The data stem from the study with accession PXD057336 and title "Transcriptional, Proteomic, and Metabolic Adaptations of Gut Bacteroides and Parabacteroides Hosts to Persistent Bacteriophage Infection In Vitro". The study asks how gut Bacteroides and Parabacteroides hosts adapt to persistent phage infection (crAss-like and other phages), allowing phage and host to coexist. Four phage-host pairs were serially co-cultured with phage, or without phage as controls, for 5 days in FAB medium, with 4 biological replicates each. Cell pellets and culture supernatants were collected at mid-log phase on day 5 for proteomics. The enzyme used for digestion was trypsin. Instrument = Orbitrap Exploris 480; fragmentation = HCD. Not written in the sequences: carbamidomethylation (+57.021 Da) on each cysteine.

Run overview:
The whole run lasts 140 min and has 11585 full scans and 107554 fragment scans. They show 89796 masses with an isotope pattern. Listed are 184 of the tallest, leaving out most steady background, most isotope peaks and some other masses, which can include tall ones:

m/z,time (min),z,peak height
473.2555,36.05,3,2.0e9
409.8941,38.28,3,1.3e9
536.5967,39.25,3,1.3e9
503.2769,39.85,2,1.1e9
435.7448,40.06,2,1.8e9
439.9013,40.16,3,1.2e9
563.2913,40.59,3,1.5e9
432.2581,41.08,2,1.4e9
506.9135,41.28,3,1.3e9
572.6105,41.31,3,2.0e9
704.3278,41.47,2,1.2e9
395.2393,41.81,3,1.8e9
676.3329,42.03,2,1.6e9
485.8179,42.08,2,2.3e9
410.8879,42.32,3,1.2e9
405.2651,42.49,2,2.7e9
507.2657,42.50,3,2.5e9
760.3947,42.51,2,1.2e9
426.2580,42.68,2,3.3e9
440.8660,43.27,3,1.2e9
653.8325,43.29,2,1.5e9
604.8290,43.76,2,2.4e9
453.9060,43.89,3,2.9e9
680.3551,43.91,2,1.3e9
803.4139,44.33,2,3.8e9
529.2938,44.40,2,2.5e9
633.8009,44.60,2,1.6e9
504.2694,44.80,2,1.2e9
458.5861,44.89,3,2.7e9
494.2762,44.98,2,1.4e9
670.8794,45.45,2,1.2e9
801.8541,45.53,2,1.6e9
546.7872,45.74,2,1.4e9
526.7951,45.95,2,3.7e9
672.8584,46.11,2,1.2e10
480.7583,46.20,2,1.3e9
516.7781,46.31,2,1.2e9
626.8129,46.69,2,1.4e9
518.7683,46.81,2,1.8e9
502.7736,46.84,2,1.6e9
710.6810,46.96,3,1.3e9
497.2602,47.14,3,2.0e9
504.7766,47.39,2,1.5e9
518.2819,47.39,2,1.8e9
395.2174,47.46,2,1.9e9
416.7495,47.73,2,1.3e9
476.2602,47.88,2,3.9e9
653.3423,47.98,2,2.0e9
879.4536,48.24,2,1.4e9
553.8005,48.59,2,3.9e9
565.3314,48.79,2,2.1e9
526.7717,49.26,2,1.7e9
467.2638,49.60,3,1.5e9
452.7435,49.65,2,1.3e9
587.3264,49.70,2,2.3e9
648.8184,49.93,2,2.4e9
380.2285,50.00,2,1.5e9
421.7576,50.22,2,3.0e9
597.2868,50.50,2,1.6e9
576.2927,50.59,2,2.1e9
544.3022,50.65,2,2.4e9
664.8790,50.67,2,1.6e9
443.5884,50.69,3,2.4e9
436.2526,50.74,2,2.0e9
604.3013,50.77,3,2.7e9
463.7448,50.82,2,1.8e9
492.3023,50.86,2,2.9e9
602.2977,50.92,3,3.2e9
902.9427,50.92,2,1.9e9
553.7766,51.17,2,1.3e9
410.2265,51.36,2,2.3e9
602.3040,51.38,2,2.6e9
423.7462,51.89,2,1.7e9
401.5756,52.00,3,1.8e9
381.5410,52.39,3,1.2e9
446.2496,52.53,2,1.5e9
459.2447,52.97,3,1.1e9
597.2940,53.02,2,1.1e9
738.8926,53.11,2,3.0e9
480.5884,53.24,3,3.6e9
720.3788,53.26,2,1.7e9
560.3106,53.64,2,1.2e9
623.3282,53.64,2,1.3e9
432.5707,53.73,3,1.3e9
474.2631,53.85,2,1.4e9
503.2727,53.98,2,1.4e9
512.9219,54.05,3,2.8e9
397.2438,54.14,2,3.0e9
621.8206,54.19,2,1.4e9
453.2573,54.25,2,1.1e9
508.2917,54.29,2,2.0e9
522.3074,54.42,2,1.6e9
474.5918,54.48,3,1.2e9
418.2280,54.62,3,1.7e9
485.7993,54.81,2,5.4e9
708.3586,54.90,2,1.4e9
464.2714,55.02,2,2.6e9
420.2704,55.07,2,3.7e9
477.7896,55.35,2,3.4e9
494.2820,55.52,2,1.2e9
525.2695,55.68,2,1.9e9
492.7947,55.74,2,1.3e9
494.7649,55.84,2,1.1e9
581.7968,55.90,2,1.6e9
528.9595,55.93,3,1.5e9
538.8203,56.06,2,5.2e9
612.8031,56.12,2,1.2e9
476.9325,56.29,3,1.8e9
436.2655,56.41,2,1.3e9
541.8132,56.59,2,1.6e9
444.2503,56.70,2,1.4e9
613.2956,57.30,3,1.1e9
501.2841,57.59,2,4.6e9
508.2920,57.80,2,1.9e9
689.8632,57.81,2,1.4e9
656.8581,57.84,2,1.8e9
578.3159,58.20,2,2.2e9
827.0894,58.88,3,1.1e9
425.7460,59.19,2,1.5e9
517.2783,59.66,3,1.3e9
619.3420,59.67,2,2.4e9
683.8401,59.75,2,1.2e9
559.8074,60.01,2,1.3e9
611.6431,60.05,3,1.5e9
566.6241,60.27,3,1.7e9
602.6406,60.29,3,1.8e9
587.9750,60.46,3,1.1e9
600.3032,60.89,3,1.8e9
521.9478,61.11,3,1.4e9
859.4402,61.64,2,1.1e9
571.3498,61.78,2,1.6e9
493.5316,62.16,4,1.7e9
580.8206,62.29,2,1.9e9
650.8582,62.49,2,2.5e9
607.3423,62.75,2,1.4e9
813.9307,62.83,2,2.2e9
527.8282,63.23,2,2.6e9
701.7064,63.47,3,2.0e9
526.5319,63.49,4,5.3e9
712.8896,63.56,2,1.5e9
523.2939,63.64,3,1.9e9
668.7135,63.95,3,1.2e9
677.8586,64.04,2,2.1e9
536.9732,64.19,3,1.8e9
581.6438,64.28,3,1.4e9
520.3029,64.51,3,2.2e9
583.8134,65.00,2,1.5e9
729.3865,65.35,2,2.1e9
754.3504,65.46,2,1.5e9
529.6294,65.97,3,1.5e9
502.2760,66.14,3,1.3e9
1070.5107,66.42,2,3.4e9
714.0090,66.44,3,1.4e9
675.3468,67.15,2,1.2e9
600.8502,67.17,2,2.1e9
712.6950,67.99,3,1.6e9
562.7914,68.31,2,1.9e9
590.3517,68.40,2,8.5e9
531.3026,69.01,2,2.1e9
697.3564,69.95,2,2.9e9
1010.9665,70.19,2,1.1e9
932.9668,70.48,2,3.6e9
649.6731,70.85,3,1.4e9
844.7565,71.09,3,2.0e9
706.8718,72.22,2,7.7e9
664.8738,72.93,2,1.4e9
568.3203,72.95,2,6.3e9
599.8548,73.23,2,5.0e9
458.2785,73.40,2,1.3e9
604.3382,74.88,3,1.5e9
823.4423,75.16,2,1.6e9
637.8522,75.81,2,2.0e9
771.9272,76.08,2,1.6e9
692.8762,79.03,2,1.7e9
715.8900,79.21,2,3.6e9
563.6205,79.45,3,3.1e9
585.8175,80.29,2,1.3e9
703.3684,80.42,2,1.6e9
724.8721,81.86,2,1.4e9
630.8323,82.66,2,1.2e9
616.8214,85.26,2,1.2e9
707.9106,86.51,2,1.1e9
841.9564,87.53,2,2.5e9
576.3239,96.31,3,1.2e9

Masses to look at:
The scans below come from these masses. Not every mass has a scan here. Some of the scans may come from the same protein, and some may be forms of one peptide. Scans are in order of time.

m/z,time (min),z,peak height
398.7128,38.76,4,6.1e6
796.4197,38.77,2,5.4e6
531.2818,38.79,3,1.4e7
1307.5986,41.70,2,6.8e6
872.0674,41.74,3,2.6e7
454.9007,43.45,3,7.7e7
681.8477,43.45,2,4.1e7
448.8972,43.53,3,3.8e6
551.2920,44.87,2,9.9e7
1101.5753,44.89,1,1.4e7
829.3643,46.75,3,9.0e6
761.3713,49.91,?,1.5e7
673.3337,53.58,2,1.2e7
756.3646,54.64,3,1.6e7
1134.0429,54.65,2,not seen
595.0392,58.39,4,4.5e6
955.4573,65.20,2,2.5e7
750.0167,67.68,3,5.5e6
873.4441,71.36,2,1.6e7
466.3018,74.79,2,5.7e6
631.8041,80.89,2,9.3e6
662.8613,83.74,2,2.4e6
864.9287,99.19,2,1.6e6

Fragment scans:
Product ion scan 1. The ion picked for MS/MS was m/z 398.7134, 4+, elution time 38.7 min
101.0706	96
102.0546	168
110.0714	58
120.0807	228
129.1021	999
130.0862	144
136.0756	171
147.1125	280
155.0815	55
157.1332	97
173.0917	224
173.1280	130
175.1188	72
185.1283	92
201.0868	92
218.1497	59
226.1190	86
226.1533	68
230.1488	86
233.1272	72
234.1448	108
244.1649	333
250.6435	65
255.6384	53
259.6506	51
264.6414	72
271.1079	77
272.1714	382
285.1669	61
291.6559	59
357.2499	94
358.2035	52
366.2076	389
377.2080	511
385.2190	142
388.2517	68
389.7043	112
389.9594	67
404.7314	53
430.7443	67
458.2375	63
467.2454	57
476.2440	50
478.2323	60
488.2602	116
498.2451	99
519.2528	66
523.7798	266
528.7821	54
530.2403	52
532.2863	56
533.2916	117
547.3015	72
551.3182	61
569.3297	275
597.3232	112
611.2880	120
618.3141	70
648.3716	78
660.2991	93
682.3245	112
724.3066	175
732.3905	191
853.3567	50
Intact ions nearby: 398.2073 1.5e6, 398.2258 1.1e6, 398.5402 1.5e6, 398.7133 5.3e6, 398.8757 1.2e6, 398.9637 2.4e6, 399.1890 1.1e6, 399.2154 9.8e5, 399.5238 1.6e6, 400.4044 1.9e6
Identified fragments:
147.1125	y1
244.1649	y2
357.2499	y3
569.3297	y5
285.1669	y5²⁺
732.3905	y6
430.7443	y7²⁺
488.2602	y8²⁺
523.7798	y9²⁺
230.1488	b2
358.2035	b3
129.1021	y1-H2O
130.0862	y1-NH3
226.1533	y2-H2O
551.3182	y5-H2O
264.6414	b5-H2O²⁺
101.0706	imm(Q)
136.0756	imm(Y)
Top candidate: TKQSTADKYPDLPK
P(correct): 0.99
Next best: none close
Protein: Dipeptidyl-peptidase 5 (DWX27_00875, A0A3E4KRT0, Bacteroides intestinalis)

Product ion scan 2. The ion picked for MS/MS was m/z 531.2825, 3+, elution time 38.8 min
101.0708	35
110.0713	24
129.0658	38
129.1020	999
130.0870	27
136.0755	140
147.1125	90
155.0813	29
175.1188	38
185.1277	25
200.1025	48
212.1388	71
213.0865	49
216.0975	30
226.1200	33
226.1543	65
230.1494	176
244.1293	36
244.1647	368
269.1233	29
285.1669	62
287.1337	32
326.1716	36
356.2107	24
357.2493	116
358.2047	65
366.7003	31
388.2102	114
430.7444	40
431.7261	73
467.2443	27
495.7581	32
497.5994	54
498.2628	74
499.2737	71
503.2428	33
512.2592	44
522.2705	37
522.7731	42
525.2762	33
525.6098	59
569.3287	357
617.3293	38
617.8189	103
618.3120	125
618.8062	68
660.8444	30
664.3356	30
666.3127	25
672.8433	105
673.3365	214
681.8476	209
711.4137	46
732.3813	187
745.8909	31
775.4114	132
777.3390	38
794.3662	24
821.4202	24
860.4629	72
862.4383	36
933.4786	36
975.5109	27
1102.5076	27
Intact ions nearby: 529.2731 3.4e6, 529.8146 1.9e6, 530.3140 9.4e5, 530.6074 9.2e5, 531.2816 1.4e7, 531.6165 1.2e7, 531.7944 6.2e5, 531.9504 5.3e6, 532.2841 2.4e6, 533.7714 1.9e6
The same neutral mass as scan 1, in a different charge state and at about the same time. Shared peaks include that scan's b3, y1, y2, y3, y5, y5²⁺, y6 and y7²⁺.
Identified fragments:
147.1125	y1
244.1647	y2
357.2493	y3
569.3287	y5
285.1669	y5²⁺
732.3813	y6
366.7003	y6²⁺
430.7444	y7²⁺
975.5109	y8
617.8189	y11²⁺
681.8476	y12²⁺
745.8909	y13²⁺
497.5994	y13³⁺
230.1494	b2
358.2047	b3
617.3293	b6
512.2592	b9²⁺
129.1020	y1-H2O
130.0870	y1-NH3
226.1543	y2-H2O
672.8433	y12-H2O²⁺
673.3365	y12-NH3²⁺
212.1388	b2-H2O
525.2762	prec-H2O³⁺
525.6098	prec-NH3³⁺
213.0865	internal PD
216.0975	internal QS
244.1293	internal DK
326.1716	internal PDL
101.0708	imm(Q)
136.0755	imm(Y)
Top candidate: TKQSTADKYPDLPK
P(correct): 0.99
Next best: none close
Protein: Dipeptidyl-peptidase 5 (DWX27_00875, A0A3E4KRT0, Bacteroides intestinalis)

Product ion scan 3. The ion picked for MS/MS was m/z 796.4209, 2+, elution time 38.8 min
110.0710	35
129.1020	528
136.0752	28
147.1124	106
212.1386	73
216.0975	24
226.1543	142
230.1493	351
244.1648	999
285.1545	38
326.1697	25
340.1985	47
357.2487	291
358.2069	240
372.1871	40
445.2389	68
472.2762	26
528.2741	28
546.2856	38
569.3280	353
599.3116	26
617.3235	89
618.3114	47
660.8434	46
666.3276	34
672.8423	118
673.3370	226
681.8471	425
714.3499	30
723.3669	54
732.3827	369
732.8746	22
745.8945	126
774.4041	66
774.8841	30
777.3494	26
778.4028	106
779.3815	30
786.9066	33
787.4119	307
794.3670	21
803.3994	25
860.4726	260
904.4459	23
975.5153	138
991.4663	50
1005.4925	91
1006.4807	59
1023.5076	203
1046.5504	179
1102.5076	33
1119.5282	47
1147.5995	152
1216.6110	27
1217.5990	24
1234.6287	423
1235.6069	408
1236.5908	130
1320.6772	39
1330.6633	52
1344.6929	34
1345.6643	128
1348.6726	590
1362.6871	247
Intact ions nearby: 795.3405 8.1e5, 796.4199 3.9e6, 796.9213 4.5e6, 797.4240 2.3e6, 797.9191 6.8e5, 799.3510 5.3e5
Same neutral mass as scan 2, at another charge and at about the same time. Recurring here: that scan's b6, y1, y2, y3, y5, y8, y12²⁺ and y13²⁺.
Identified fragments:
147.1124	y1
244.1648	y2
357.2487	y3
472.2762	y4
569.3280	y5
975.5153	y8
1046.5504	y9
1147.5995	y10
1234.6287	y11
1362.6871	y12
681.8471	y12²⁺
745.8945	y13²⁺
230.1493	b2
358.2069	b3
445.2389	b4
546.2856	b5
617.3235	b6
1023.5076	b9
1348.6726	b12
723.3669	b13²⁺
129.1020	y1-H2O
226.1543	y2-H2O
1216.6110	y11-H2O
1345.6643	y12-NH3
672.8423	y12-H2O²⁺
673.3370	y12-NH3²⁺
212.1386	b2-H2O
340.1985	b3-H2O
528.2741	b5-H2O
599.3116	b6-H2O
1005.4925	b9-H2O
1006.4807	b9-NH3
1330.6633	b12-H2O
666.3276	b12-NH3²⁺
1320.6772	a12
787.4119	prec-H2O²⁺
216.0975	internal QS
326.1697	internal PDL
136.0752	imm(Y)
Top candidate: TKQSTADKYPDLPK
P(correct): 0.99
Next best: none close
Protein: Dipeptidyl-peptidase 5 (DWX27_00875, A0A3E4KRT0, Bacteroides intestinalis)

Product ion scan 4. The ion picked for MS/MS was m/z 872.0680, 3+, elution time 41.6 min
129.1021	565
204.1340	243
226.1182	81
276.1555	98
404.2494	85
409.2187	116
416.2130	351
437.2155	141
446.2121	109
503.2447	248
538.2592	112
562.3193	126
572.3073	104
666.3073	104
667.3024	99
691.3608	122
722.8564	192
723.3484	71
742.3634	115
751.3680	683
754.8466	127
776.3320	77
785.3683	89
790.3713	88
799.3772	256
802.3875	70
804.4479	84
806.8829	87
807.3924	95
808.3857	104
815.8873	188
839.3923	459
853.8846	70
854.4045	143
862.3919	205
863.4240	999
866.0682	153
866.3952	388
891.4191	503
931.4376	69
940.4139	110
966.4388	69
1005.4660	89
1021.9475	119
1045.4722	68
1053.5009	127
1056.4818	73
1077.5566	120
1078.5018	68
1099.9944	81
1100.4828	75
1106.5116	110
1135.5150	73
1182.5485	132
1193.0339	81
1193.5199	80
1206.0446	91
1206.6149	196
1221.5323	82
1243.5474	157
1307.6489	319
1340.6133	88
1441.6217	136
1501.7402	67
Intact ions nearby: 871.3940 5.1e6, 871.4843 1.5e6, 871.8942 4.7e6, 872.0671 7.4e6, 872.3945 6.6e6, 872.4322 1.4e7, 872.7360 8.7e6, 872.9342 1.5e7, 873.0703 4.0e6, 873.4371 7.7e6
Identified fragments:
204.1340	y2
416.2130	y4
503.2447	y5
666.3073	y6
891.4191	y8
446.2121	y8²⁺
1005.4660	y9
1106.5116	y10
1221.5323	y11
1441.6217	y13
785.3683	y14²⁺
1021.9475	y18²⁺
1078.5018	y19²⁺
1135.5150	y20²⁺
1193.0339	y21²⁺
1243.5474	y22²⁺
572.3073	b5
802.3875	b7
931.4376	b8
1045.4722	b9
754.8466	b13²⁺
862.3919	b15²⁺
1056.4818	b18²⁺
1099.9944	b19²⁺
1206.0446	b21²⁺
129.1021	y1-H2O
853.8846	b15-NH3²⁺
966.4388	b17-NH3²⁺
866.0682	prec-H2O³⁺
866.3952	prec-NH3³⁺
226.1182	internal PQ
Top candidate: KTDNITEENKGYDTNPQYSPDGK
P(correct): 0.99
Next best: none close
Protein: Dipeptidyl-peptidase 5 (DWX27_00875, A0A3E4KRT0, Bacteroides intestinalis)
Probably co-isolated: IEGHTECLIESAKEK/2 at m/z 872.43, with y2 276.1555, y3 404.2494, b4 437.2155, b5 538.2592, y5 562.3193, b6 667.3024, y6 691.3608, y7 804.4479, b8 940.4139, b9 1053.5009, y9 1077.5566, b10 1182.5485, y11 1307.6489, b12 1340.6133

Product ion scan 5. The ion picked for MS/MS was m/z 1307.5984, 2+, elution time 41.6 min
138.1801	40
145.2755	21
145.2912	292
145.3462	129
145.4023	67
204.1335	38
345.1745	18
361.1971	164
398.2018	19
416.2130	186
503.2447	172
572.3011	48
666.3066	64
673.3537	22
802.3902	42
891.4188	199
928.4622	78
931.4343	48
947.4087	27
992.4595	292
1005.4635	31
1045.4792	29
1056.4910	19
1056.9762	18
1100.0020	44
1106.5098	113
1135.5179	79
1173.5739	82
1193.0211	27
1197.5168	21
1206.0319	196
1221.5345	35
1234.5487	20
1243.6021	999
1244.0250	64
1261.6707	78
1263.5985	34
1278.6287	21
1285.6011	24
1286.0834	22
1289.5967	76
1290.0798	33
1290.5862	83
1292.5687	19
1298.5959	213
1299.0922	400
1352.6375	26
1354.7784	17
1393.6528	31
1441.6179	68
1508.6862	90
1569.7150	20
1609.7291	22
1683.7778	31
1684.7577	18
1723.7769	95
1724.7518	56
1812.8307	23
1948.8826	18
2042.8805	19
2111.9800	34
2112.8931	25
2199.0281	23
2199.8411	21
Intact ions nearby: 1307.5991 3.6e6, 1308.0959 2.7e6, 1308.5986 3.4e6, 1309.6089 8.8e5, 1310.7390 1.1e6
Same neutral mass as scan 4, at another charge and at about the same time. The peaks in common include that scan's y6, y8, y9, y10, y11, y13, y20²⁺ and y21²⁺.
Identified fragments:
204.1335	y2
416.2130	y4
503.2447	y5
666.3066	y6
891.4188	y8
1005.4635	y9
1106.5098	y10
1221.5345	y11
1441.6179	y13
1569.7150	y14
1683.7778	y15
2042.8805	y18
1135.5179	y20²⁺
1193.0211	y21²⁺
345.1745	b3
572.3011	b5
673.3537	b6
802.3902	b7
931.4343	b8
1045.4792	b9
1173.5739	b10
1393.6528	b12
1508.6862	b13
1609.7291	b14
1723.7769	b15
1948.8826	b17
1056.4910	b18²⁺
1100.0020	b19²⁺
1206.0319	b21²⁺
1234.5487	b22²⁺
398.2018	y4-H2O
1197.5168	b21-NH3²⁺
1298.5959	prec-H2O²⁺
1299.0922	prec-NH3²⁺
Top candidate: KTDNITEENKGYDTNPQYSPDGK
P(correct): 0.99
Next best: none close
Protein: Dipeptidyl-peptidase 5 (DWX27_00875, A0A3E4KRT0, Bacteroides intestinalis)

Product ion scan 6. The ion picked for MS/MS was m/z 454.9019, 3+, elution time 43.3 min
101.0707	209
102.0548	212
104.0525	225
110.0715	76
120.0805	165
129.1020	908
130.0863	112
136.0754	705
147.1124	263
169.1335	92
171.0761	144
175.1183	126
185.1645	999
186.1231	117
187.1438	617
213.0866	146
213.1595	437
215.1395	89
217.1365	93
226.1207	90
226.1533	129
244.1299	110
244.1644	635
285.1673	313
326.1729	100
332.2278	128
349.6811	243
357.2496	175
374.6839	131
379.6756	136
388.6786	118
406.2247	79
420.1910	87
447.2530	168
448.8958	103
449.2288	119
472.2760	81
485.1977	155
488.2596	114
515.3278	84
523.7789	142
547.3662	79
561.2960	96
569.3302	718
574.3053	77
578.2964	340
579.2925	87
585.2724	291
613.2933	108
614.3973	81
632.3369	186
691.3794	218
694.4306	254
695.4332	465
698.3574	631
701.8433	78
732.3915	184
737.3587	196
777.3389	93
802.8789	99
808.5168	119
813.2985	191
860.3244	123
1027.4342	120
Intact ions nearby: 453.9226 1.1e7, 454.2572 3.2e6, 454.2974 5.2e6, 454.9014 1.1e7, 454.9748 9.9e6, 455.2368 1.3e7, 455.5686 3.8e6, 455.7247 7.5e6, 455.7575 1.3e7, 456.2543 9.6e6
Against scan 1, the neutral mass is about 229.14 Da lighter. Shared peaks include scan 1's y1, y2, y3, y5, y5²⁺, y6, y8²⁺ and y9²⁺.
Identified fragments:
147.1124	y1
244.1644	y2
357.2496	y3
472.2760	y4
569.3302	y5
285.1673	y5²⁺
732.3915	y6
488.2596	y8²⁺
523.7789	y9²⁺
574.3053	y10²⁺
129.1020	y1-H2O
130.0863	y1-NH3
226.1533	y2-H2O
485.1977	b5-H2O
613.2933	b6-H2O
777.3389	b7-NH3
388.6786	b7-H2O²⁺
101.0707	a1
448.8958	prec-H2O³⁺
449.2288	prec-NH3³⁺
326.1729	internal PDL
136.0754	imm(Y)
Top candidate: QSTADKYPDLPK
P(correct): 0.99
Next best: none close
Protein: Dipeptidyl-peptidase 5 (DWX27_00875, A0A3E4KRT0, Bacteroides intestinalis)
Probably co-isolated: TIDSHQDTEVLMDGKK/4 at m/z 454.97, with b2 215.1395, y3 332.2278, y4 447.2530, y5 578.2964, y6 691.3794, b9 1027.4342

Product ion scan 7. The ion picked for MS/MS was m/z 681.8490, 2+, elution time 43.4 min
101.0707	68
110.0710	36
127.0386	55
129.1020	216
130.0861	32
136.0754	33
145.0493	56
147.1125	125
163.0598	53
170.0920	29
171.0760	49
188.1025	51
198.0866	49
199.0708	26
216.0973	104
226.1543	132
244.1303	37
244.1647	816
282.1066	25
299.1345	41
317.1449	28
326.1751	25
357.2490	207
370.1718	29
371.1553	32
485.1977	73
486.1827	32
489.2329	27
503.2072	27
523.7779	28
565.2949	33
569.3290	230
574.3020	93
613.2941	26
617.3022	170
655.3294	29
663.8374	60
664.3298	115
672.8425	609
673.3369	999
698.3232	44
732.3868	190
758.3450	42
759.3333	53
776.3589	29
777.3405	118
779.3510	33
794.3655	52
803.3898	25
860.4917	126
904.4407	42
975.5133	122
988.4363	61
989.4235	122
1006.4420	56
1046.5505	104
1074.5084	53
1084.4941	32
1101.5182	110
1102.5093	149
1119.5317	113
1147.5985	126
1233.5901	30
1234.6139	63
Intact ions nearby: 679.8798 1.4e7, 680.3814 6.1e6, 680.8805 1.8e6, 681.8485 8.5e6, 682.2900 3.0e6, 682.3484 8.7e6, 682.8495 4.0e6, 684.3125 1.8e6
Same neutral mass as scan 6, at another charge and at about the same time. Recurring here: scan 6's y1, y2, y3, y5, y6, y9²⁺ and y10²⁺.
Identified fragments:
147.1125	y1
244.1647	y2
357.2490	y3
569.3290	y5
732.3868	y6
860.4917	y7
975.5133	y8
1046.5505	y9
523.7779	y9²⁺
1147.5985	y10
574.3020	y10²⁺
216.0973	b2
317.1449	b3
503.2072	b5
794.3655	b7
1006.4420	b9
1119.5317	b10
129.1020	y1-H2O
130.0861	y1-NH3
226.1543	y2-H2O
565.2949	y10-H2O²⁺
198.0866	b2-H2O
199.0708	b2-NH3
299.1345	b3-H2O
370.1718	b4-H2O
371.1553	b4-NH3
485.1977	b5-H2O
486.1827	b5-NH3
613.2941	b6-H2O
776.3589	b7-H2O
777.3405	b7-NH3
988.4363	b9-H2O
989.4235	b9-NH3
1101.5182	b10-H2O
1102.5093	b10-NH3
101.0707	a1
188.1025	a2
672.8425	prec-H2O²⁺
673.3369	prec-NH3²⁺
244.1303	internal DK
489.2329	internal YPDL
136.0754	imm(Y)
Top candidate: QSTADKYPDLPK
P(correct): 0.99
Next best: none close
Protein: Dipeptidyl-peptidase 5 (DWX27_00875, A0A3E4KRT0, Bacteroides intestinalis)

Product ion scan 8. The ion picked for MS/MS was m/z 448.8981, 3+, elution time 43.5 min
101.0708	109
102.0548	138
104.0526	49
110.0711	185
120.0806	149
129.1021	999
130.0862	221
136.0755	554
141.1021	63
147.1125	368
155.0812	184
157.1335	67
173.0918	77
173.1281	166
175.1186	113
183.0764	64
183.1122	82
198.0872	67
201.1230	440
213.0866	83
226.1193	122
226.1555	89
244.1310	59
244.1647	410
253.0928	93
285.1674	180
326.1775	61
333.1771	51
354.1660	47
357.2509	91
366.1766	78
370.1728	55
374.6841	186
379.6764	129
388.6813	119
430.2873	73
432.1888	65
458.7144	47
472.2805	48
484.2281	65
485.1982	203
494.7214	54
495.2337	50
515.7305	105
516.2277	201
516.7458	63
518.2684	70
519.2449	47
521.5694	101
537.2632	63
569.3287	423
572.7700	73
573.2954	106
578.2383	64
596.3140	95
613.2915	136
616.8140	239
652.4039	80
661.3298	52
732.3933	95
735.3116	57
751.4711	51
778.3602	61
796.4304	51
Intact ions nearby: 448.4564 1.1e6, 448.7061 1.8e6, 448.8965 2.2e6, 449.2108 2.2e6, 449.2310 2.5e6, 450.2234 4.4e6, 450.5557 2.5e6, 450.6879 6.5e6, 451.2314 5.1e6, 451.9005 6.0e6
Identified fragments:
147.1125	y1
244.1647	y2
357.2509	y3
472.2805	y4
569.3287	y5
285.1674	y5²⁺
732.3933	y6
485.1982	b5
613.2915	b6
388.6813	b7²⁺
494.7214	b9²⁺
129.1021	y1-H2O
130.0862	y1-NH3
226.1555	y2-H2O
198.0872	b2-H2O
370.1728	b4-H2O
379.6764	b7-H2O²⁺
101.0708	a1
136.0755	imm(Y)
Top candidate: QSTAD[Dehydrated]KYPDLPK
P(correct): 0.45
Next best: QST[Dehydrated]ADKYPDLPK, probability 0.20; QS[Dehydrated]TADKYPDLPK, probability 0.15
Same sequence; the site is what is uncertain.
Protein: Dipeptidyl-peptidase 5 (DWX27_00875, A0A3E4KRT0, Bacteroides intestinalis)

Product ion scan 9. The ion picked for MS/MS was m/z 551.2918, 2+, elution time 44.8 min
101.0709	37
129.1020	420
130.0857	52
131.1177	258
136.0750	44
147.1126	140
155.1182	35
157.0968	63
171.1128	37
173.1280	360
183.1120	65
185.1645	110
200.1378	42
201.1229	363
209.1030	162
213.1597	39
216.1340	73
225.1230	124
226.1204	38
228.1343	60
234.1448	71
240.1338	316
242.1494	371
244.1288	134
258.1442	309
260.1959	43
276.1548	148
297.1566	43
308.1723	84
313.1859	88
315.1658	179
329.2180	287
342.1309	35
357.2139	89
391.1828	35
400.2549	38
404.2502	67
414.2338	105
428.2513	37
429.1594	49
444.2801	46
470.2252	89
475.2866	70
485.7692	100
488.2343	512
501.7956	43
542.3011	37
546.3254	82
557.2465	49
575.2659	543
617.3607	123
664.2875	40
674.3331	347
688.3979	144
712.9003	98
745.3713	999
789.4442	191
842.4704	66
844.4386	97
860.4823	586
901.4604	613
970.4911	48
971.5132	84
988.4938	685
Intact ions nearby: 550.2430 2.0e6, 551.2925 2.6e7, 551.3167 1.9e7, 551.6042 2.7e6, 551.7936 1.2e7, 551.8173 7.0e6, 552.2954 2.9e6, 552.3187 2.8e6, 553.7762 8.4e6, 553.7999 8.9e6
Identified fragments:
147.1126	y1
276.1548	y2
391.1828	y3
488.2343	y4
575.2659	y5
674.3331	y6
745.3713	y7
844.4386	y8
901.4604	y9
988.4938	y10
201.1229	b2
258.1442	b3
357.2139	b4
428.2513	b5
129.1020	y1-H2O
130.0857	y1-NH3
470.2252	y4-H2O
970.4911	y10-H2O
183.1120	b2-H2O
240.1338	b3-H2O
173.1280	a2
329.2180	a4
400.2549	a5
157.0968	internal GV
171.1128	internal VA
226.1204	internal SGV-H2O
228.1343	internal GVA
244.1288	internal SGV
315.1658	internal SGVA
342.1309	internal PDE
429.1594	internal SPDE
Top candidate: ISGVAVSPDEK
P(correct): 0.99
Next best: none close
Protein: Dipeptidyl-peptidase 5 (DWX27_00875, A0A3E4KRT0, Bacteroides intestinalis)

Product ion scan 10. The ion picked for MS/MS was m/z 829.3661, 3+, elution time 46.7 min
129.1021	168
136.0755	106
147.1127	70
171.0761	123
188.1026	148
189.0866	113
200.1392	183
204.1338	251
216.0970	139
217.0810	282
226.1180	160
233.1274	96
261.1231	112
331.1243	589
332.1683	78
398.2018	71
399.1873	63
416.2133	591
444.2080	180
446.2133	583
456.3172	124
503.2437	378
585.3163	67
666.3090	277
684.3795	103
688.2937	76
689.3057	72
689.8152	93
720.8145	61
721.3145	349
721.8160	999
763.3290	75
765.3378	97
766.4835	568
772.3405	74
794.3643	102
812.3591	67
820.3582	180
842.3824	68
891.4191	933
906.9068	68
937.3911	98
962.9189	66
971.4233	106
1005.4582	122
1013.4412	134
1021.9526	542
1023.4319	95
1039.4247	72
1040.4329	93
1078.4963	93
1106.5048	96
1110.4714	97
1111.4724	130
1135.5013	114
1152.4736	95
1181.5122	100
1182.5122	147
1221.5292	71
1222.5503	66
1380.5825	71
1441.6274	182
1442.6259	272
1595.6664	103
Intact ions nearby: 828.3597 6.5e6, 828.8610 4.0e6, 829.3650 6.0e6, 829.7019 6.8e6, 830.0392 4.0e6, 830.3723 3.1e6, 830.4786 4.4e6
Against scan 4, the neutral mass is about 128.11 Da lighter. Shared peaks include that scan's y8²⁺, y9, y10, y11, y13, y18²⁺, y19²⁺ and y20²⁺. Moved by the same mass, divided by the ion's charge: scan 4's b5 to 444.2080 (b4 here), y14²⁺ to 721.3145 (y13²⁺ here).
Identified fragments:
147.1127	y1
204.1338	y2
416.2133	y4
503.2437	y5
666.3090	y6
794.3643	y7
891.4191	y8
446.2133	y8²⁺
1005.4582	y9
1106.5048	y10
1221.5292	y11
1441.6274	y13
721.3145	y13²⁺
842.3824	y15²⁺
906.9068	y16²⁺
971.4233	y17²⁺
1021.9526	y18²⁺
1078.4963	y19²⁺
1135.5013	y20²⁺
217.0810	b2
331.1243	b3
444.2080	b4
1380.5825	b12
1595.6664	b14
129.1021	y1-H2O
398.2018	y4-H2O
399.1873	y4-NH3
962.9189	y17-NH3²⁺
1013.4412	y18-NH3²⁺
189.0866	a2
188.1026	internal TN-CO
216.0970	internal TN
226.1180	internal PQ
688.2937	internal PQYSPD
136.0755	imm(Y)
1442.6259	y13 13C
Top candidate: TDNITEENKGYDTNPQYSPDGK
P(correct): 0.99
Next best: none close
Protein: Dipeptidyl-peptidase 5 (DWX27_00875, A0A3E4KRT0, Bacteroides intestinalis)

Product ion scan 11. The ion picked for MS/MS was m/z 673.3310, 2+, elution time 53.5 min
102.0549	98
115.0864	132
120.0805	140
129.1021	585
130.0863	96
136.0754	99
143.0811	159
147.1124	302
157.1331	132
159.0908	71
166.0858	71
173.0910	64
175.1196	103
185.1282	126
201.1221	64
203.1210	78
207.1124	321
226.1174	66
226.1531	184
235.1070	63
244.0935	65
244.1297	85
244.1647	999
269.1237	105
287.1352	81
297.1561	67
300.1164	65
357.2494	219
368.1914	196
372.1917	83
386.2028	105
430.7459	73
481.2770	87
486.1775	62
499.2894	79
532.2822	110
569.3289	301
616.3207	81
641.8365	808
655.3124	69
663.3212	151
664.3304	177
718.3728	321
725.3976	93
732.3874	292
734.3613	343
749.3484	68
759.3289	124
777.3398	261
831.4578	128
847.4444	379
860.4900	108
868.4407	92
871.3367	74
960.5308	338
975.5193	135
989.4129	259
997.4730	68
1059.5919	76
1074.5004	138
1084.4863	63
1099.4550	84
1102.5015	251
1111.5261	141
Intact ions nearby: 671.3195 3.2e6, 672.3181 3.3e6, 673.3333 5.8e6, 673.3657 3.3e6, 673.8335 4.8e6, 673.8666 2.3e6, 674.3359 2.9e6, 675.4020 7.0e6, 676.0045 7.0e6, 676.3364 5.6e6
Relative to scan 7, this peptide measures about 17.04 Da lighter. Shared peaks include that scan's y1, y2, y3, y5, y6, y7 and y8. Shifted by that mass: scan 7's b3 to 300.1164, b5 to 486.1775, b7 to 777.3398, b9 to 989.4129, b10 to 1102.5015.
Identified fragments:
147.1124	y1
244.1647	y2
357.2494	y3
569.3289	y5
732.3874	y6
860.4900	y7
430.7459	y7²⁺
975.5193	y8
300.1164	b3
486.1775	b5
777.3398	b7
989.4129	b9
1102.5015	b10
129.1021	y1-H2O
130.0863	y1-NH3
226.1531	y2-H2O
759.3289	b7-H2O
1084.4863	b10-H2O
749.3484	a7
1074.5004	a10
664.3304	prec-H2O²⁺
136.0754	imm(Y)
Top candidate: [Gln->pyro-Glu]-QSTADKYPDLPK
P(correct): 0.90
Next best: none close
Protein: Dipeptidyl-peptidase 5 (DWX27_00875, A0A3E4KRT0, Bacteroides intestinalis)

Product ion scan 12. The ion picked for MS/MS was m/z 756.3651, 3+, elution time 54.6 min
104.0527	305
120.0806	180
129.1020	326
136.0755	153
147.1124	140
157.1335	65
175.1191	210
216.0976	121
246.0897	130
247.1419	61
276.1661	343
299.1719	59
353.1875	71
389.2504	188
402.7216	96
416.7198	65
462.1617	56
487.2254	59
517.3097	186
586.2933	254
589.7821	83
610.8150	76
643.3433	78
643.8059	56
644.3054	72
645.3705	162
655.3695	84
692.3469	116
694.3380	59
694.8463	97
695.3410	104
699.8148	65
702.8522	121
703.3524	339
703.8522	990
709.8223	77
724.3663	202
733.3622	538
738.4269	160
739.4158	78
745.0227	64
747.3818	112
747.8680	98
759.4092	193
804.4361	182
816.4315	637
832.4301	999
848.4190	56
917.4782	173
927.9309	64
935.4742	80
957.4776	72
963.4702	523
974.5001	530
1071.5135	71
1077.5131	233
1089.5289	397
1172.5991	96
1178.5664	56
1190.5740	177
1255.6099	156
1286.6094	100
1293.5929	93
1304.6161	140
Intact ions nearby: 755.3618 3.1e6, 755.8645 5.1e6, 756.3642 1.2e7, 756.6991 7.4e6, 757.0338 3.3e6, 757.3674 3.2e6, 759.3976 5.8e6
Identified fragments:
175.1191	y1
276.1661	y2
389.2504	y3
517.3097	y4
645.3705	y5
759.4092	y6
816.4315	y7
917.4782	y8
974.5001	y9
1089.5289	y10
1190.5740	y11
1304.6161	y12
487.2254	b4
586.2933	b5
733.3622	b6
832.4301	b7
416.7198	b7²⁺
963.4702	b8
1077.5131	b9
1178.5664	b10
589.7821	b10²⁺
1293.5929	b11
957.4776	y9-NH3
1071.5135	y10-H2O
1286.6094	y12-H2O
643.8059	y12-H2O²⁺
644.3054	y12-NH3²⁺
709.8223	y13-NH3²⁺
804.4361	a7
935.4742	a8
216.0976	internal NT
246.0897	internal MN
247.1419	internal VF
462.1617	internal MNTD
104.0527	imm(M)
120.0806	imm(F)
Top candidate: SNREVFVMNTDGTGNQQITR
P(correct): 0.99
Next best: none close
Protein: Dipeptidyl-peptidase 5 (DWX27_00875, A0A3E4KRT0, Bacteroides intestinalis)

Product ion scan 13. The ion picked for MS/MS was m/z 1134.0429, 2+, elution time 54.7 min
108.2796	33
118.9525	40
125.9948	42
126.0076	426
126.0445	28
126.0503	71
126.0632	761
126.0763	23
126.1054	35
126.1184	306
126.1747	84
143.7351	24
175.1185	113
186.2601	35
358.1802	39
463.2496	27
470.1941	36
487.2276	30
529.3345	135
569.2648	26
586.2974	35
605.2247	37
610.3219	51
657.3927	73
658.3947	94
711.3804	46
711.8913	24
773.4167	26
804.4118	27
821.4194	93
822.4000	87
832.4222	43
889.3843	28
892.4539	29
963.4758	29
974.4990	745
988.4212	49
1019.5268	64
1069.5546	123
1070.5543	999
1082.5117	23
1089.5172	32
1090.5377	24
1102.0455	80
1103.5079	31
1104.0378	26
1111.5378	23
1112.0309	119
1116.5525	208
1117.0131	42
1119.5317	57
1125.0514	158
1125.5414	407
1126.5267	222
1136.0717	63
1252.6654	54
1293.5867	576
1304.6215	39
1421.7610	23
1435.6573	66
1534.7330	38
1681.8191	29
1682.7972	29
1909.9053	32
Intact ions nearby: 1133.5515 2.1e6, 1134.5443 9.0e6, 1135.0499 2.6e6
The same neutral mass as scan 12, in a different charge state and at about the same time. Recurring here: scan 12's b5, b7, b8, b11, y1, y9, y10 and y12.
Identified fragments:
175.1185	y1
974.4990	y9
1089.5172	y10
1304.6215	y12
1435.6573	y13
1534.7330	y14
1681.8191	y15
1909.9053	y17
1090.5377	y19²⁺
358.1802	b3
487.2276	b4
586.2974	b5
832.4222	b7
963.4758	b8
1293.5867	b11
470.1941	b4-NH3
569.2648	b5-NH3
1125.0514	prec-H2O²⁺
1125.5414	prec-NH3²⁺
Top candidate: SNREVFVMNTDGTGNQQITR
P(correct): 0.99
Next best: none close
Protein: Dipeptidyl-peptidase 5 (DWX27_00875, A0A3E4KRT0, Bacteroides intestinalis)

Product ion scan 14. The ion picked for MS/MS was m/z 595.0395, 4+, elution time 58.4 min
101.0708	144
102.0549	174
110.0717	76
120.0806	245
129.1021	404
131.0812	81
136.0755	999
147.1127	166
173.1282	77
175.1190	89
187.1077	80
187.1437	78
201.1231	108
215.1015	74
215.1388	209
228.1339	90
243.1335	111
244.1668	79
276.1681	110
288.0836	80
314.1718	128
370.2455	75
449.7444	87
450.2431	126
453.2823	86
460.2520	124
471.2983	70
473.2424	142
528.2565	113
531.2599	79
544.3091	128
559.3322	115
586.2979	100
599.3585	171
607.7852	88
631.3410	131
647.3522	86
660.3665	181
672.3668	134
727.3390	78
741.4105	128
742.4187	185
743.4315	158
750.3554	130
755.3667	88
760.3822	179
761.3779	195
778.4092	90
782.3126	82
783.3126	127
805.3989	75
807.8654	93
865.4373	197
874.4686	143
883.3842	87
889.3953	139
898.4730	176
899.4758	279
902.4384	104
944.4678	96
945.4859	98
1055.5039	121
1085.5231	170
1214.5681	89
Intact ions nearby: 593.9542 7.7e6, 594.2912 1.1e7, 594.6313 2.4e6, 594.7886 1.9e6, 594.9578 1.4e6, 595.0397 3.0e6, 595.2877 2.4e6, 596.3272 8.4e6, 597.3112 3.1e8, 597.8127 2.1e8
Identified fragments:
147.1127	y1
544.3091	y5
631.3410	y6
778.4092	y7
865.4373	y8
1085.5231	y10
1214.5681	y11
607.7852	y11²⁺
750.3554	y14²⁺
807.8654	y15²⁺
889.3953	y16²⁺
370.2455	b3
471.2983	b4
599.3585	b5
129.1021	y1-H2O
761.3779	y7-NH3
120.0806	b2-H2O²⁺
453.2823	b4-H2O
288.0836	internal DGD
101.0708	imm(Q)
102.0549	imm(E)
136.0755	imm(Y)
Top candidate: KQLTQYDGDIEGYSFSPDGKK via the M+1 peak
P(correct): 0.99
Next best: none close
Protein: Dipeptidyl-peptidase 5 (DWX27_00875, A0A3E4KRT0, Bacteroides intestinalis)

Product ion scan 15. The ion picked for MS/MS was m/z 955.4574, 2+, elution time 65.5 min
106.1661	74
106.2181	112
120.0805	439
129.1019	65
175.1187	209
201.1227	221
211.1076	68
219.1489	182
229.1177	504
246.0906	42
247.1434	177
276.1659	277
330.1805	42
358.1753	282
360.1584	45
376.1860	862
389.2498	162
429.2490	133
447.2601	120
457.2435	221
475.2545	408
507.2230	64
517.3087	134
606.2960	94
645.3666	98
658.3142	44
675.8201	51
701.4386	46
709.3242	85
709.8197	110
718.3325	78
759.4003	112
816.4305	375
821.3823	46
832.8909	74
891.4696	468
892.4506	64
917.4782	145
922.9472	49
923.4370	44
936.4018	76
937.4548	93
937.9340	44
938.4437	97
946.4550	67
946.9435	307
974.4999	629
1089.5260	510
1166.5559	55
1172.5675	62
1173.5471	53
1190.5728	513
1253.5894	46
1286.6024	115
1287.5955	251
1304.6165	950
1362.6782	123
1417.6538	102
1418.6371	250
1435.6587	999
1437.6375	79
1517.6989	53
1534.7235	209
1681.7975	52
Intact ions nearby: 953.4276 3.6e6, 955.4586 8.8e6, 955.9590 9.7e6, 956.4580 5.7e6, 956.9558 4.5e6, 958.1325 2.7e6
Compared with scan 13, the neutral mass is about 357.17 Da lighter. Recurring here: that scan's y1, y9, y10, y12, y13, y14 and y15. Moved by the same mass: scan 13's b7 to 475.2545 (b4 here), b8 to 606.2960 (b5 here).
Identified fragments:
175.1187	y1
276.1659	y2
389.2498	y3
517.3087	y4
645.3666	y5
816.4305	y7
917.4782	y8
974.4999	y9
1089.5260	y10
1190.5728	y11
1304.6165	y12
1435.6587	y13
718.3325	y13²⁺
1534.7235	y14
1681.7975	y15
229.1177	b2
376.1860	b3
475.2545	b4
606.2960	b5
821.3823	b7
1172.5675	y11-H2O
1173.5471	y11-NH3
1286.6024	y12-H2O
1287.5955	y12-NH3
1417.6538	y13-H2O
1418.6371	y13-NH3
709.3242	y13-H2O²⁺
709.8197	y13-NH3²⁺
1517.6989	y14-NH3
832.8909	y15-NH3²⁺
211.1076	b2-H2O
358.1753	b3-H2O
457.2435	b4-H2O
201.1227	a2
447.2601	a4
946.4550	prec-H2O²⁺
946.9435	prec-NH3²⁺
219.1489	internal VF-CO
246.0906	internal MN
247.1434	internal VF
120.0805	imm(F)
Top candidate: EVFVMNTDGTGNQQITR
P(correct): 0.99
Next best: none close
Protein: Dipeptidyl-peptidase 5 (DWX27_00875, A0A3E4KRT0, Bacteroides intestinalis)

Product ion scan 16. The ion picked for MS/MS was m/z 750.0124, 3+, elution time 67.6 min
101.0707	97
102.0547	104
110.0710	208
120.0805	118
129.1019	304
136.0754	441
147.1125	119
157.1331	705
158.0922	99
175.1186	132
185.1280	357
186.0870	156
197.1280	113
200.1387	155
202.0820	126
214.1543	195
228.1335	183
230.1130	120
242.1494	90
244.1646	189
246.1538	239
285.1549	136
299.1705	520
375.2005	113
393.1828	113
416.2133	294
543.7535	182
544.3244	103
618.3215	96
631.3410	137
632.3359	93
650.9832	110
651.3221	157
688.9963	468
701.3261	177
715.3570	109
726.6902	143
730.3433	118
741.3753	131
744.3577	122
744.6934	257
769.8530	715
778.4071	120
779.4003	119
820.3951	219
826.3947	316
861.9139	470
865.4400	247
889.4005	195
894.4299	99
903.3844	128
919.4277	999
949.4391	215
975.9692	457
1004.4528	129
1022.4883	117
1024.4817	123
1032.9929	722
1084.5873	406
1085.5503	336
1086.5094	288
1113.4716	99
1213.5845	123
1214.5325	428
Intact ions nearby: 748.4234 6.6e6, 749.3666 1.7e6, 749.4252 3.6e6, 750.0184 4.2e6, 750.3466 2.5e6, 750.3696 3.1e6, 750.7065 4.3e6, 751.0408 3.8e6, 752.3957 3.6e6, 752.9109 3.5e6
Identified fragments:
147.1125	y1
631.3410	y6
778.4071	y7
865.4400	y8
889.4005	y16²⁺
242.1494	b2
129.1019	y1-H2O
903.3844	b8-H2O
101.0707	a1
214.1543	a2
102.0547	imm(E)
120.0805	imm(F)
136.0754	imm(Y)
Top candidate: QLTQYDGDIEGYSFSPDGKK
P(correct): 0.90
Next best: none close
Protein: Dipeptidyl-peptidase 5 (DWX27_00875, A0A3E4KRT0, Bacteroides intestinalis)
Probably co-isolated: ALNLDAIHDTVHEMAKDEAR/3 at m/z 750.37, with y1 175.1186, b2 185.1280, y2 246.1538, b3 299.1705, y3 375.2005, y5 618.3215, y7 820.3951, y8 949.4391

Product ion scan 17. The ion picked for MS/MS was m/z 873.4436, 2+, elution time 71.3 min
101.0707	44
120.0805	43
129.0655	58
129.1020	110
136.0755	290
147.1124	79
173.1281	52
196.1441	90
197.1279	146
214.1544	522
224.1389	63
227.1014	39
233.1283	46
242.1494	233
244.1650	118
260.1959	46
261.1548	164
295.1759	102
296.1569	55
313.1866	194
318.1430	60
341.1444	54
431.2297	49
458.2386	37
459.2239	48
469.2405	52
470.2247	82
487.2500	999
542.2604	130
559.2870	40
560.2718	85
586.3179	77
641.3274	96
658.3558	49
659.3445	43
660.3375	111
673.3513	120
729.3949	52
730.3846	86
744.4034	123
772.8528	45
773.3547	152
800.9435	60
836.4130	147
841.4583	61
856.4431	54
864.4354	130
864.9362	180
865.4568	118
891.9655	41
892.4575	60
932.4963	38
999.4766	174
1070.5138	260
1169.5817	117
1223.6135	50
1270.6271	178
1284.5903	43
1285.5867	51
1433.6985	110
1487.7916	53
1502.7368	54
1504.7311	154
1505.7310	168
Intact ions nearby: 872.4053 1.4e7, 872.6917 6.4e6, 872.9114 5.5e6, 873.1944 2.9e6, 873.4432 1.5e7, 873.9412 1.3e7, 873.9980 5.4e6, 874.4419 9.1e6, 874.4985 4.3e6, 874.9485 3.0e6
Identified fragments:
147.1124	y1
261.1548	y2
487.2500	y4
586.3179	y5
673.3513	y6
836.4130	y7
999.4766	y8
1070.5138	y9
1169.5817	y10
1270.6271	y11
1433.6985	y12
1504.7311	y13
242.1494	b2
313.1866	b3
129.1020	y1-H2O
469.2405	y4-H2O
470.2247	y4-NH3
224.1389	b2-H2O
295.1759	b3-H2O
296.1569	b3-NH3
458.2386	b4-H2O
459.2239	b4-NH3
559.2870	b5-H2O
560.2718	b5-NH3
658.3558	b6-H2O
659.3445	b6-NH3
729.3949	b7-H2O
892.4575	b8-H2O
101.0707	a1
214.1544	a2
864.4354	prec-H2O²⁺
197.1279	internal VP
227.1014	internal PE
341.1444	internal PEN
136.0755	imm(Y)
864.9362	prec-H2O²⁺ 13C
1505.7310	y13 13C
Top candidate: QIAYTVAYYSVPENK
P(correct): 0.99
Next best: none close
Protein: Dipeptidyl-peptidase 5 (DWX27_00875, A0A3E4KRT0, Bacteroides intestinalis)

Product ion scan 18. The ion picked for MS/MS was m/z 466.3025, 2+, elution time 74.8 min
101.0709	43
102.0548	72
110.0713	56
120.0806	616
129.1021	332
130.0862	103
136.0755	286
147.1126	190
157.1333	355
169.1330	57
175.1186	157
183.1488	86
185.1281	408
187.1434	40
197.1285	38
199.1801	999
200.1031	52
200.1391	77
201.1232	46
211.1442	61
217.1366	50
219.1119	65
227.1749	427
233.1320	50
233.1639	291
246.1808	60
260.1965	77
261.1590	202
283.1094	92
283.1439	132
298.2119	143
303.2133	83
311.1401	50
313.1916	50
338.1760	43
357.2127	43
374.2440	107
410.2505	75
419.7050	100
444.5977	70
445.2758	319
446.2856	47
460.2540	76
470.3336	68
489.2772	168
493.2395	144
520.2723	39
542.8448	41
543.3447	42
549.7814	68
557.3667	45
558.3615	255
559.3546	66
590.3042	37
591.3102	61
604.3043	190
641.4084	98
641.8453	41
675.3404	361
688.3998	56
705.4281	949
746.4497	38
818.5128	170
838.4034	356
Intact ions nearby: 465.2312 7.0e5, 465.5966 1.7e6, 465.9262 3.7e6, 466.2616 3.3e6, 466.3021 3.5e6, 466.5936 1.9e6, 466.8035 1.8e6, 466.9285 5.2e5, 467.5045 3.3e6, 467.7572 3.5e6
Identified fragments:
147.1126	y1
246.1808	y2
445.2758	y4
705.4281	y6
818.5128	y7
227.1749	b2
374.2440	b3
558.3615	b5
129.1021	y1-H2O
130.0862	y1-NH3
357.2127	y3-NH3
688.3998	y6-NH3
199.1801	a2
200.1031	internal AQ
233.1639	internal LF-CO
261.1590	internal LF
460.2540	internal FIAQ
101.0709	imm(Q)
120.0806	imm(F)
Top candidate: LLFIAQVK
P(correct): 0.99
Next best: none close
Protein: Dipeptidyl-peptidase 5 (DWX27_00875, A0A3E4KRT0, Bacteroides intestinalis)
Probably co-isolated: IALLFYADGEKR/3 at m/z 465.92, with y1 175.1186, b2 185.1281, b3 298.2119, y2 303.2133, y4 489.2772, y5 604.3043, y6 675.3404, y7 838.4034

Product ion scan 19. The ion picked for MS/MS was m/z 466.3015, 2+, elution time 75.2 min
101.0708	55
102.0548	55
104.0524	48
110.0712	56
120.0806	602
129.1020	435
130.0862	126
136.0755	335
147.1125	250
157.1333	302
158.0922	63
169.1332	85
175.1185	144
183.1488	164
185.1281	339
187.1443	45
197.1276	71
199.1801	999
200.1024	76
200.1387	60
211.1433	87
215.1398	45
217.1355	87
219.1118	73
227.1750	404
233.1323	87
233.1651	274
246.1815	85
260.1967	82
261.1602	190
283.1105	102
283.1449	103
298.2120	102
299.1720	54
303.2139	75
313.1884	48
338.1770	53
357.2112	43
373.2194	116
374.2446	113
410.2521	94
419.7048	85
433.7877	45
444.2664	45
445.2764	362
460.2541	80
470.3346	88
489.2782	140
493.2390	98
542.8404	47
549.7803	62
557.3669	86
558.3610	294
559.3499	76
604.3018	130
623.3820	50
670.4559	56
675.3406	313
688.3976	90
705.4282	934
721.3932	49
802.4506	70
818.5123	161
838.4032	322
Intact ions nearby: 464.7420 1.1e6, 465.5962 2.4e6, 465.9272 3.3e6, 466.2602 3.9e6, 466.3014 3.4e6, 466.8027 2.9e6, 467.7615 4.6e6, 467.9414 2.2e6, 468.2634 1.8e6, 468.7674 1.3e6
Same precursor as scan 18 and at about the same time. Recurring here: that scan's b2, b3, b5, y1, y2, y4, y6 and y7.
Identified fragments:
147.1125	y1
246.1815	y2
445.2764	y4
705.4282	y6
818.5123	y7
227.1750	b2
374.2446	b3
558.3610	b5
129.1020	y1-H2O
130.0862	y1-NH3
357.2112	y3-NH3
688.3976	y6-NH3
199.1801	a2
200.1024	internal AQ
233.1651	internal LF-CO
261.1602	internal LF
299.1720	internal AQV
313.1884	internal IAQ
460.2541	internal FIAQ
101.0708	imm(Q)
120.0806	imm(F)
Top candidate: LLFIAQVK
P(correct): 0.99
Next best: none close
Protein: Dipeptidyl-peptidase 5 (DWX27_00875, A0A3E4KRT0, Bacteroides intestinalis)
Probably co-isolated: IALLFYADGEKR/3 at m/z 465.92, with y1 175.1185, b2 185.1281, b3 298.2120, y2 303.2139, y4 489.2782, y5 604.3018, y6 675.3406, y7 838.4032

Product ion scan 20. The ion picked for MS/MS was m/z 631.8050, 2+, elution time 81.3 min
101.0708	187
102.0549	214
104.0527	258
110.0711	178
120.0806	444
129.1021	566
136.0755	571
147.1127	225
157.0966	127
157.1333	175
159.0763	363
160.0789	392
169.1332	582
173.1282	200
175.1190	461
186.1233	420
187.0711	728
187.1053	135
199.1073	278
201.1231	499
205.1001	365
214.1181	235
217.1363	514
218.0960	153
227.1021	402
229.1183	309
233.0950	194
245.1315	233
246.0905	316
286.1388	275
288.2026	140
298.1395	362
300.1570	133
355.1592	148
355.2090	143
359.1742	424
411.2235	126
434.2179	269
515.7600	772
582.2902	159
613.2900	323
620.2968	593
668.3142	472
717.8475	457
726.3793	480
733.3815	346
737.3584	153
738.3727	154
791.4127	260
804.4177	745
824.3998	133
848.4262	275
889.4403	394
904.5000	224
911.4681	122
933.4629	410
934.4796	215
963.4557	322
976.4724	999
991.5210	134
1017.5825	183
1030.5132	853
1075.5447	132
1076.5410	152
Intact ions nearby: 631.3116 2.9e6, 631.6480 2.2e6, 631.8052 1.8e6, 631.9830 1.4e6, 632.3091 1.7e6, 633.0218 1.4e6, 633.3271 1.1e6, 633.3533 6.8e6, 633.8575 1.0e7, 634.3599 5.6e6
Identified fragments:
175.1190	y1
434.2179	y4
620.2968	y5
733.3815	y6
804.4177	y7
933.4629	y8
1030.5132	y9
515.7600	y9²⁺
233.0950	b2
205.1001	a2
298.1395	internal PEA
411.2235	internal PEAL
102.0549	imm(E)
104.0527	imm(M)
Top candidate: MTPEALWAMGR
P(correct): 0.99
Next best: none close
Protein: Dipeptidyl-peptidase 5 (DWX27_00875, A0A3E4KRT0, Bacteroides intestinalis)
Probably co-isolated: LMNVVGDSIDGMKELDR/3 at m/z 631.31, with b2 245.1315, b3 359.1742, y6 791.4127, y7 848.4262, y8 963.4557, y9 1076.5410

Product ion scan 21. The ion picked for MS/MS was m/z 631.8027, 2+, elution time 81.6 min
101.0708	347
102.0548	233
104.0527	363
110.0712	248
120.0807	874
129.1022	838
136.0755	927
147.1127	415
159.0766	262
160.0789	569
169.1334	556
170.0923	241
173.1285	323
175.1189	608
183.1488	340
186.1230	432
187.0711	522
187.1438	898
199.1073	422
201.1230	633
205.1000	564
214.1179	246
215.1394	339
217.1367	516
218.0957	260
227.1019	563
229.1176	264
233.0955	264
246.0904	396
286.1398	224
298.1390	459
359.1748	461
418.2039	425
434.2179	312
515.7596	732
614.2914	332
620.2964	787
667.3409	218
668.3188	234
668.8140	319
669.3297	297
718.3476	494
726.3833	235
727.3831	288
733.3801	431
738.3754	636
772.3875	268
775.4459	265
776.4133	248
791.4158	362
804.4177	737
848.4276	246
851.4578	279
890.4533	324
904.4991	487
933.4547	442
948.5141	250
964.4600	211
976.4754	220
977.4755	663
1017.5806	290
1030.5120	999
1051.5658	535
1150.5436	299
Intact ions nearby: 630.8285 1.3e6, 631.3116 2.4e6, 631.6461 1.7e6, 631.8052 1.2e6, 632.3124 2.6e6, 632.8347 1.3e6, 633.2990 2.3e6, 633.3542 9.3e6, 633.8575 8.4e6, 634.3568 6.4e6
Same precursor as scan 20 and at about the same time. The peaks in common include that scan's y1, y4, y5, y6, y7, y8, y9 and y9²⁺.
Identified fragments:
175.1189	y1
434.2179	y4
620.2964	y5
733.3801	y6
804.4177	y7
933.4547	y8
1030.5120	y9
515.7596	y9²⁺
233.0955	b2
205.1000	a2
298.1390	internal PEA
102.0548	imm(E)
104.0527	imm(M)
Top candidate: MTPEALWAMGR
P(correct): 0.99
Next best: none close
Protein: Dipeptidyl-peptidase 5 (DWX27_00875, A0A3E4KRT0, Bacteroides intestinalis)

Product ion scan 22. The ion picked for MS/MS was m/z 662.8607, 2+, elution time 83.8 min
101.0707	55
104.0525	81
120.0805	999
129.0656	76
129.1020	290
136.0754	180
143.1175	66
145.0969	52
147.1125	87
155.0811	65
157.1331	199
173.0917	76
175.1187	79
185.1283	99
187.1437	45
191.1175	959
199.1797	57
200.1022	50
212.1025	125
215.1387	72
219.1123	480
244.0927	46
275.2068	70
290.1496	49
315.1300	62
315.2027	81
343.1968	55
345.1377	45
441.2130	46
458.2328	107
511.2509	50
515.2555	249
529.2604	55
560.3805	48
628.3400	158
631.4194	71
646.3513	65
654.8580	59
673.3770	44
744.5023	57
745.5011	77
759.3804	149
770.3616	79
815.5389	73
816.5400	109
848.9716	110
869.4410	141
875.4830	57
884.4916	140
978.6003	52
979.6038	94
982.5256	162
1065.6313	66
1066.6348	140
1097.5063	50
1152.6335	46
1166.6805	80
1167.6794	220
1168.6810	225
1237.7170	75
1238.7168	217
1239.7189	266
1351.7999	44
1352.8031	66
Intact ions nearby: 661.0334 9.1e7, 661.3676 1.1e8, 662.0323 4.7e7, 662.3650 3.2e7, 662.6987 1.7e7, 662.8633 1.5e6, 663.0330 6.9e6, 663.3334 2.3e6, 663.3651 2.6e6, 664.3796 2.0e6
Identified fragments:
147.1125	y1
441.2130	y3
869.4410	y7
982.5256	y8
1152.6335	y10
173.0917	b2
343.1968	b4
129.1020	y1-H2O
155.0811	b2-H2O
212.1025	b3-H2O
145.0969	a2
315.2027	a4
104.0525	imm(M)
136.0754	imm(Y)
Top candidate: ATGIIVTDLMYK
P(correct): 0.99
Next best: none close
Protein: Dipeptidyl-peptidase 5 (DWX27_00875, A0A3E4KRT0, Bacteroides intestinalis)
Probably co-isolated: AISGDLDPTTGSIMLGPGER/3 at m/z 663.00, with y1 175.1187, b2 185.1283, y4 458.2328, y5 515.2555, y6 628.3400, y7 759.3804

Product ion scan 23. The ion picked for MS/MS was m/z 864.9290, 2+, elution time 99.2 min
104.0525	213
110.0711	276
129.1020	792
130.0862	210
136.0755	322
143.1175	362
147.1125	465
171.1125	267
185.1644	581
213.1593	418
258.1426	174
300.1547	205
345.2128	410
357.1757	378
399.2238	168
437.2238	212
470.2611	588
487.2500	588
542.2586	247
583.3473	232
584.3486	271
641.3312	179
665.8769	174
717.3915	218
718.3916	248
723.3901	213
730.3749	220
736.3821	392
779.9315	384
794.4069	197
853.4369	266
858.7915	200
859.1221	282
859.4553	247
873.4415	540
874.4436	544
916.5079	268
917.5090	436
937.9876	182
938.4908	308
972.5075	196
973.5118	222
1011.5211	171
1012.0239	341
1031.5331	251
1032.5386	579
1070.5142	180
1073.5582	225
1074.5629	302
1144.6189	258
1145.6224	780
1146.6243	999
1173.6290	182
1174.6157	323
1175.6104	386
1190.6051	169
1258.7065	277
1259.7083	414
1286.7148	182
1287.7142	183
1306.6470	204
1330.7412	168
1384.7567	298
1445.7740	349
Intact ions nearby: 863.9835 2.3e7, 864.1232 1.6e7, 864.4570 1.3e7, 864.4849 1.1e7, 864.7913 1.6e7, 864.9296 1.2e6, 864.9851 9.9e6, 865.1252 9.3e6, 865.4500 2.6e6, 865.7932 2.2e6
Compared with scan 17, the neutral mass is about 17.03 Da lighter. The peaks in common include scan 17's y1, y4 and y9.
Identified fragments:
147.1125	y1
487.2500	y4
1070.5142	y9
730.3749	b7
129.1020	y1-H2O
130.0862	y1-NH3
542.2586	b5-H2O
641.3312	b6-H2O
136.0755	imm(Y)
Top candidate: [Gln->pyro-Glu]-QIAYTVAYYSVPENK
P(correct): 0.90
Next best: none close
Protein: Dipeptidyl-peptidase 5 (DWX27_00875, A0A3E4KRT0, Bacteroides intestinalis)
Probably co-isolated: GIIDAILDGSIDKAPTK/2 at m/z 863.98, with b2 171.1125, y3 345.2128, b4 399.2238, b5 470.2611, b6 583.3473, y9 916.5079, y10 1031.5331, y11 1144.6189

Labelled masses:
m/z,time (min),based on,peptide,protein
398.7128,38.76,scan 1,TKQSTADKYPDLPK,Dipeptidyl-peptidase 5 (A0A3E4KRT0)
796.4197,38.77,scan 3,TKQSTADKYPDLPK,Dipeptidyl-peptidase 5 (A0A3E4KRT0)
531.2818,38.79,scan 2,TKQSTADKYPDLPK,Dipeptidyl-peptidase 5 (A0A3E4KRT0)
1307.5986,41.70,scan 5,KTDNITEENKGYDTNPQYSPDGK,Dipeptidyl-peptidase 5 (A0A3E4KRT0)
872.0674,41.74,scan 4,KTDNITEENKGYDTNPQYSPDGK,Dipeptidyl-peptidase 5 (A0A3E4KRT0)
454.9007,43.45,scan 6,QSTADKYPDLPK,Dipeptidyl-peptidase 5 (A0A3E4KRT0)
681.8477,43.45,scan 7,QSTADKYPDLPK,Dipeptidyl-peptidase 5 (A0A3E4KRT0)
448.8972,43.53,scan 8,QSTAD[Dehydrated]KYPDLPK (site uncertain),Dipeptidyl-peptidase 5 (A0A3E4KRT0)
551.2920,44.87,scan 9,ISGVAVSPDEK,Dipeptidyl-peptidase 5 (A0A3E4KRT0)
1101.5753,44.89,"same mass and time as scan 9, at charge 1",ISGVAVSPDEK,Dipeptidyl-peptidase 5 (A0A3E4KRT0)
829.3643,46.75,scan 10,TDNITEENKGYDTNPQYSPDGK,Dipeptidyl-peptidase 5 (A0A3E4KRT0)
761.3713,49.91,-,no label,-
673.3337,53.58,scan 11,[Gln->pyro-Glu]-QSTADKYPDLPK,Dipeptidyl-peptidase 5 (A0A3E4KRT0)
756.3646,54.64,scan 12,SNREVFVMNTDGTGNQQITR,Dipeptidyl-peptidase 5 (A0A3E4KRT0)
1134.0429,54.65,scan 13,SNREVFVMNTDGTGNQQITR,Dipeptidyl-peptidase 5 (A0A3E4KRT0)
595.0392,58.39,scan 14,KQLTQYDGDIEGYSFSPDGKK via the M+1 peak,Dipeptidyl-peptidase 5 (A0A3E4KRT0)
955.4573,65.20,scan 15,EVFVMNTDGTGNQQITR,Dipeptidyl-peptidase 5 (A0A3E4KRT0)
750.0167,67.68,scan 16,QLTQYDGDIEGYSFSPDGKK,Dipeptidyl-peptidase 5 (A0A3E4KRT0)
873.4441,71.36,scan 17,QIAYTVAYYSVPENK,Dipeptidyl-peptidase 5 (A0A3E4KRT0)
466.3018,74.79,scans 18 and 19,LLFIAQVK,Dipeptidyl-peptidase 5 (A0A3E4KRT0)
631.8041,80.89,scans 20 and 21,MTPEALWAMGR,Dipeptidyl-peptidase 5 (A0A3E4KRT0)
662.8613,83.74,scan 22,ATGIIVTDLMYK,Dipeptidyl-peptidase 5 (A0A3E4KRT0)
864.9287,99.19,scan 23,[Gln->pyro-Glu]-QIAYTVAYYSVPENK,Dipeptidyl-peptidase 5 (A0A3E4KRT0)

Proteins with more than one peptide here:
- Scans 1, 2, 3, 4, 5, 6, 7, 8, 9, 10, 11, 12, 13, 14, 15, 16, 17, 18, 19, 20, 21, 22 and 23: 13 peptides of Dipeptidyl-peptidase 5 (DWX27_00875, A0A3E4KRT0, Bacteroides intestinalis). These scans cover residues 44-100, 140-194 and 279-301 of its 702 residues.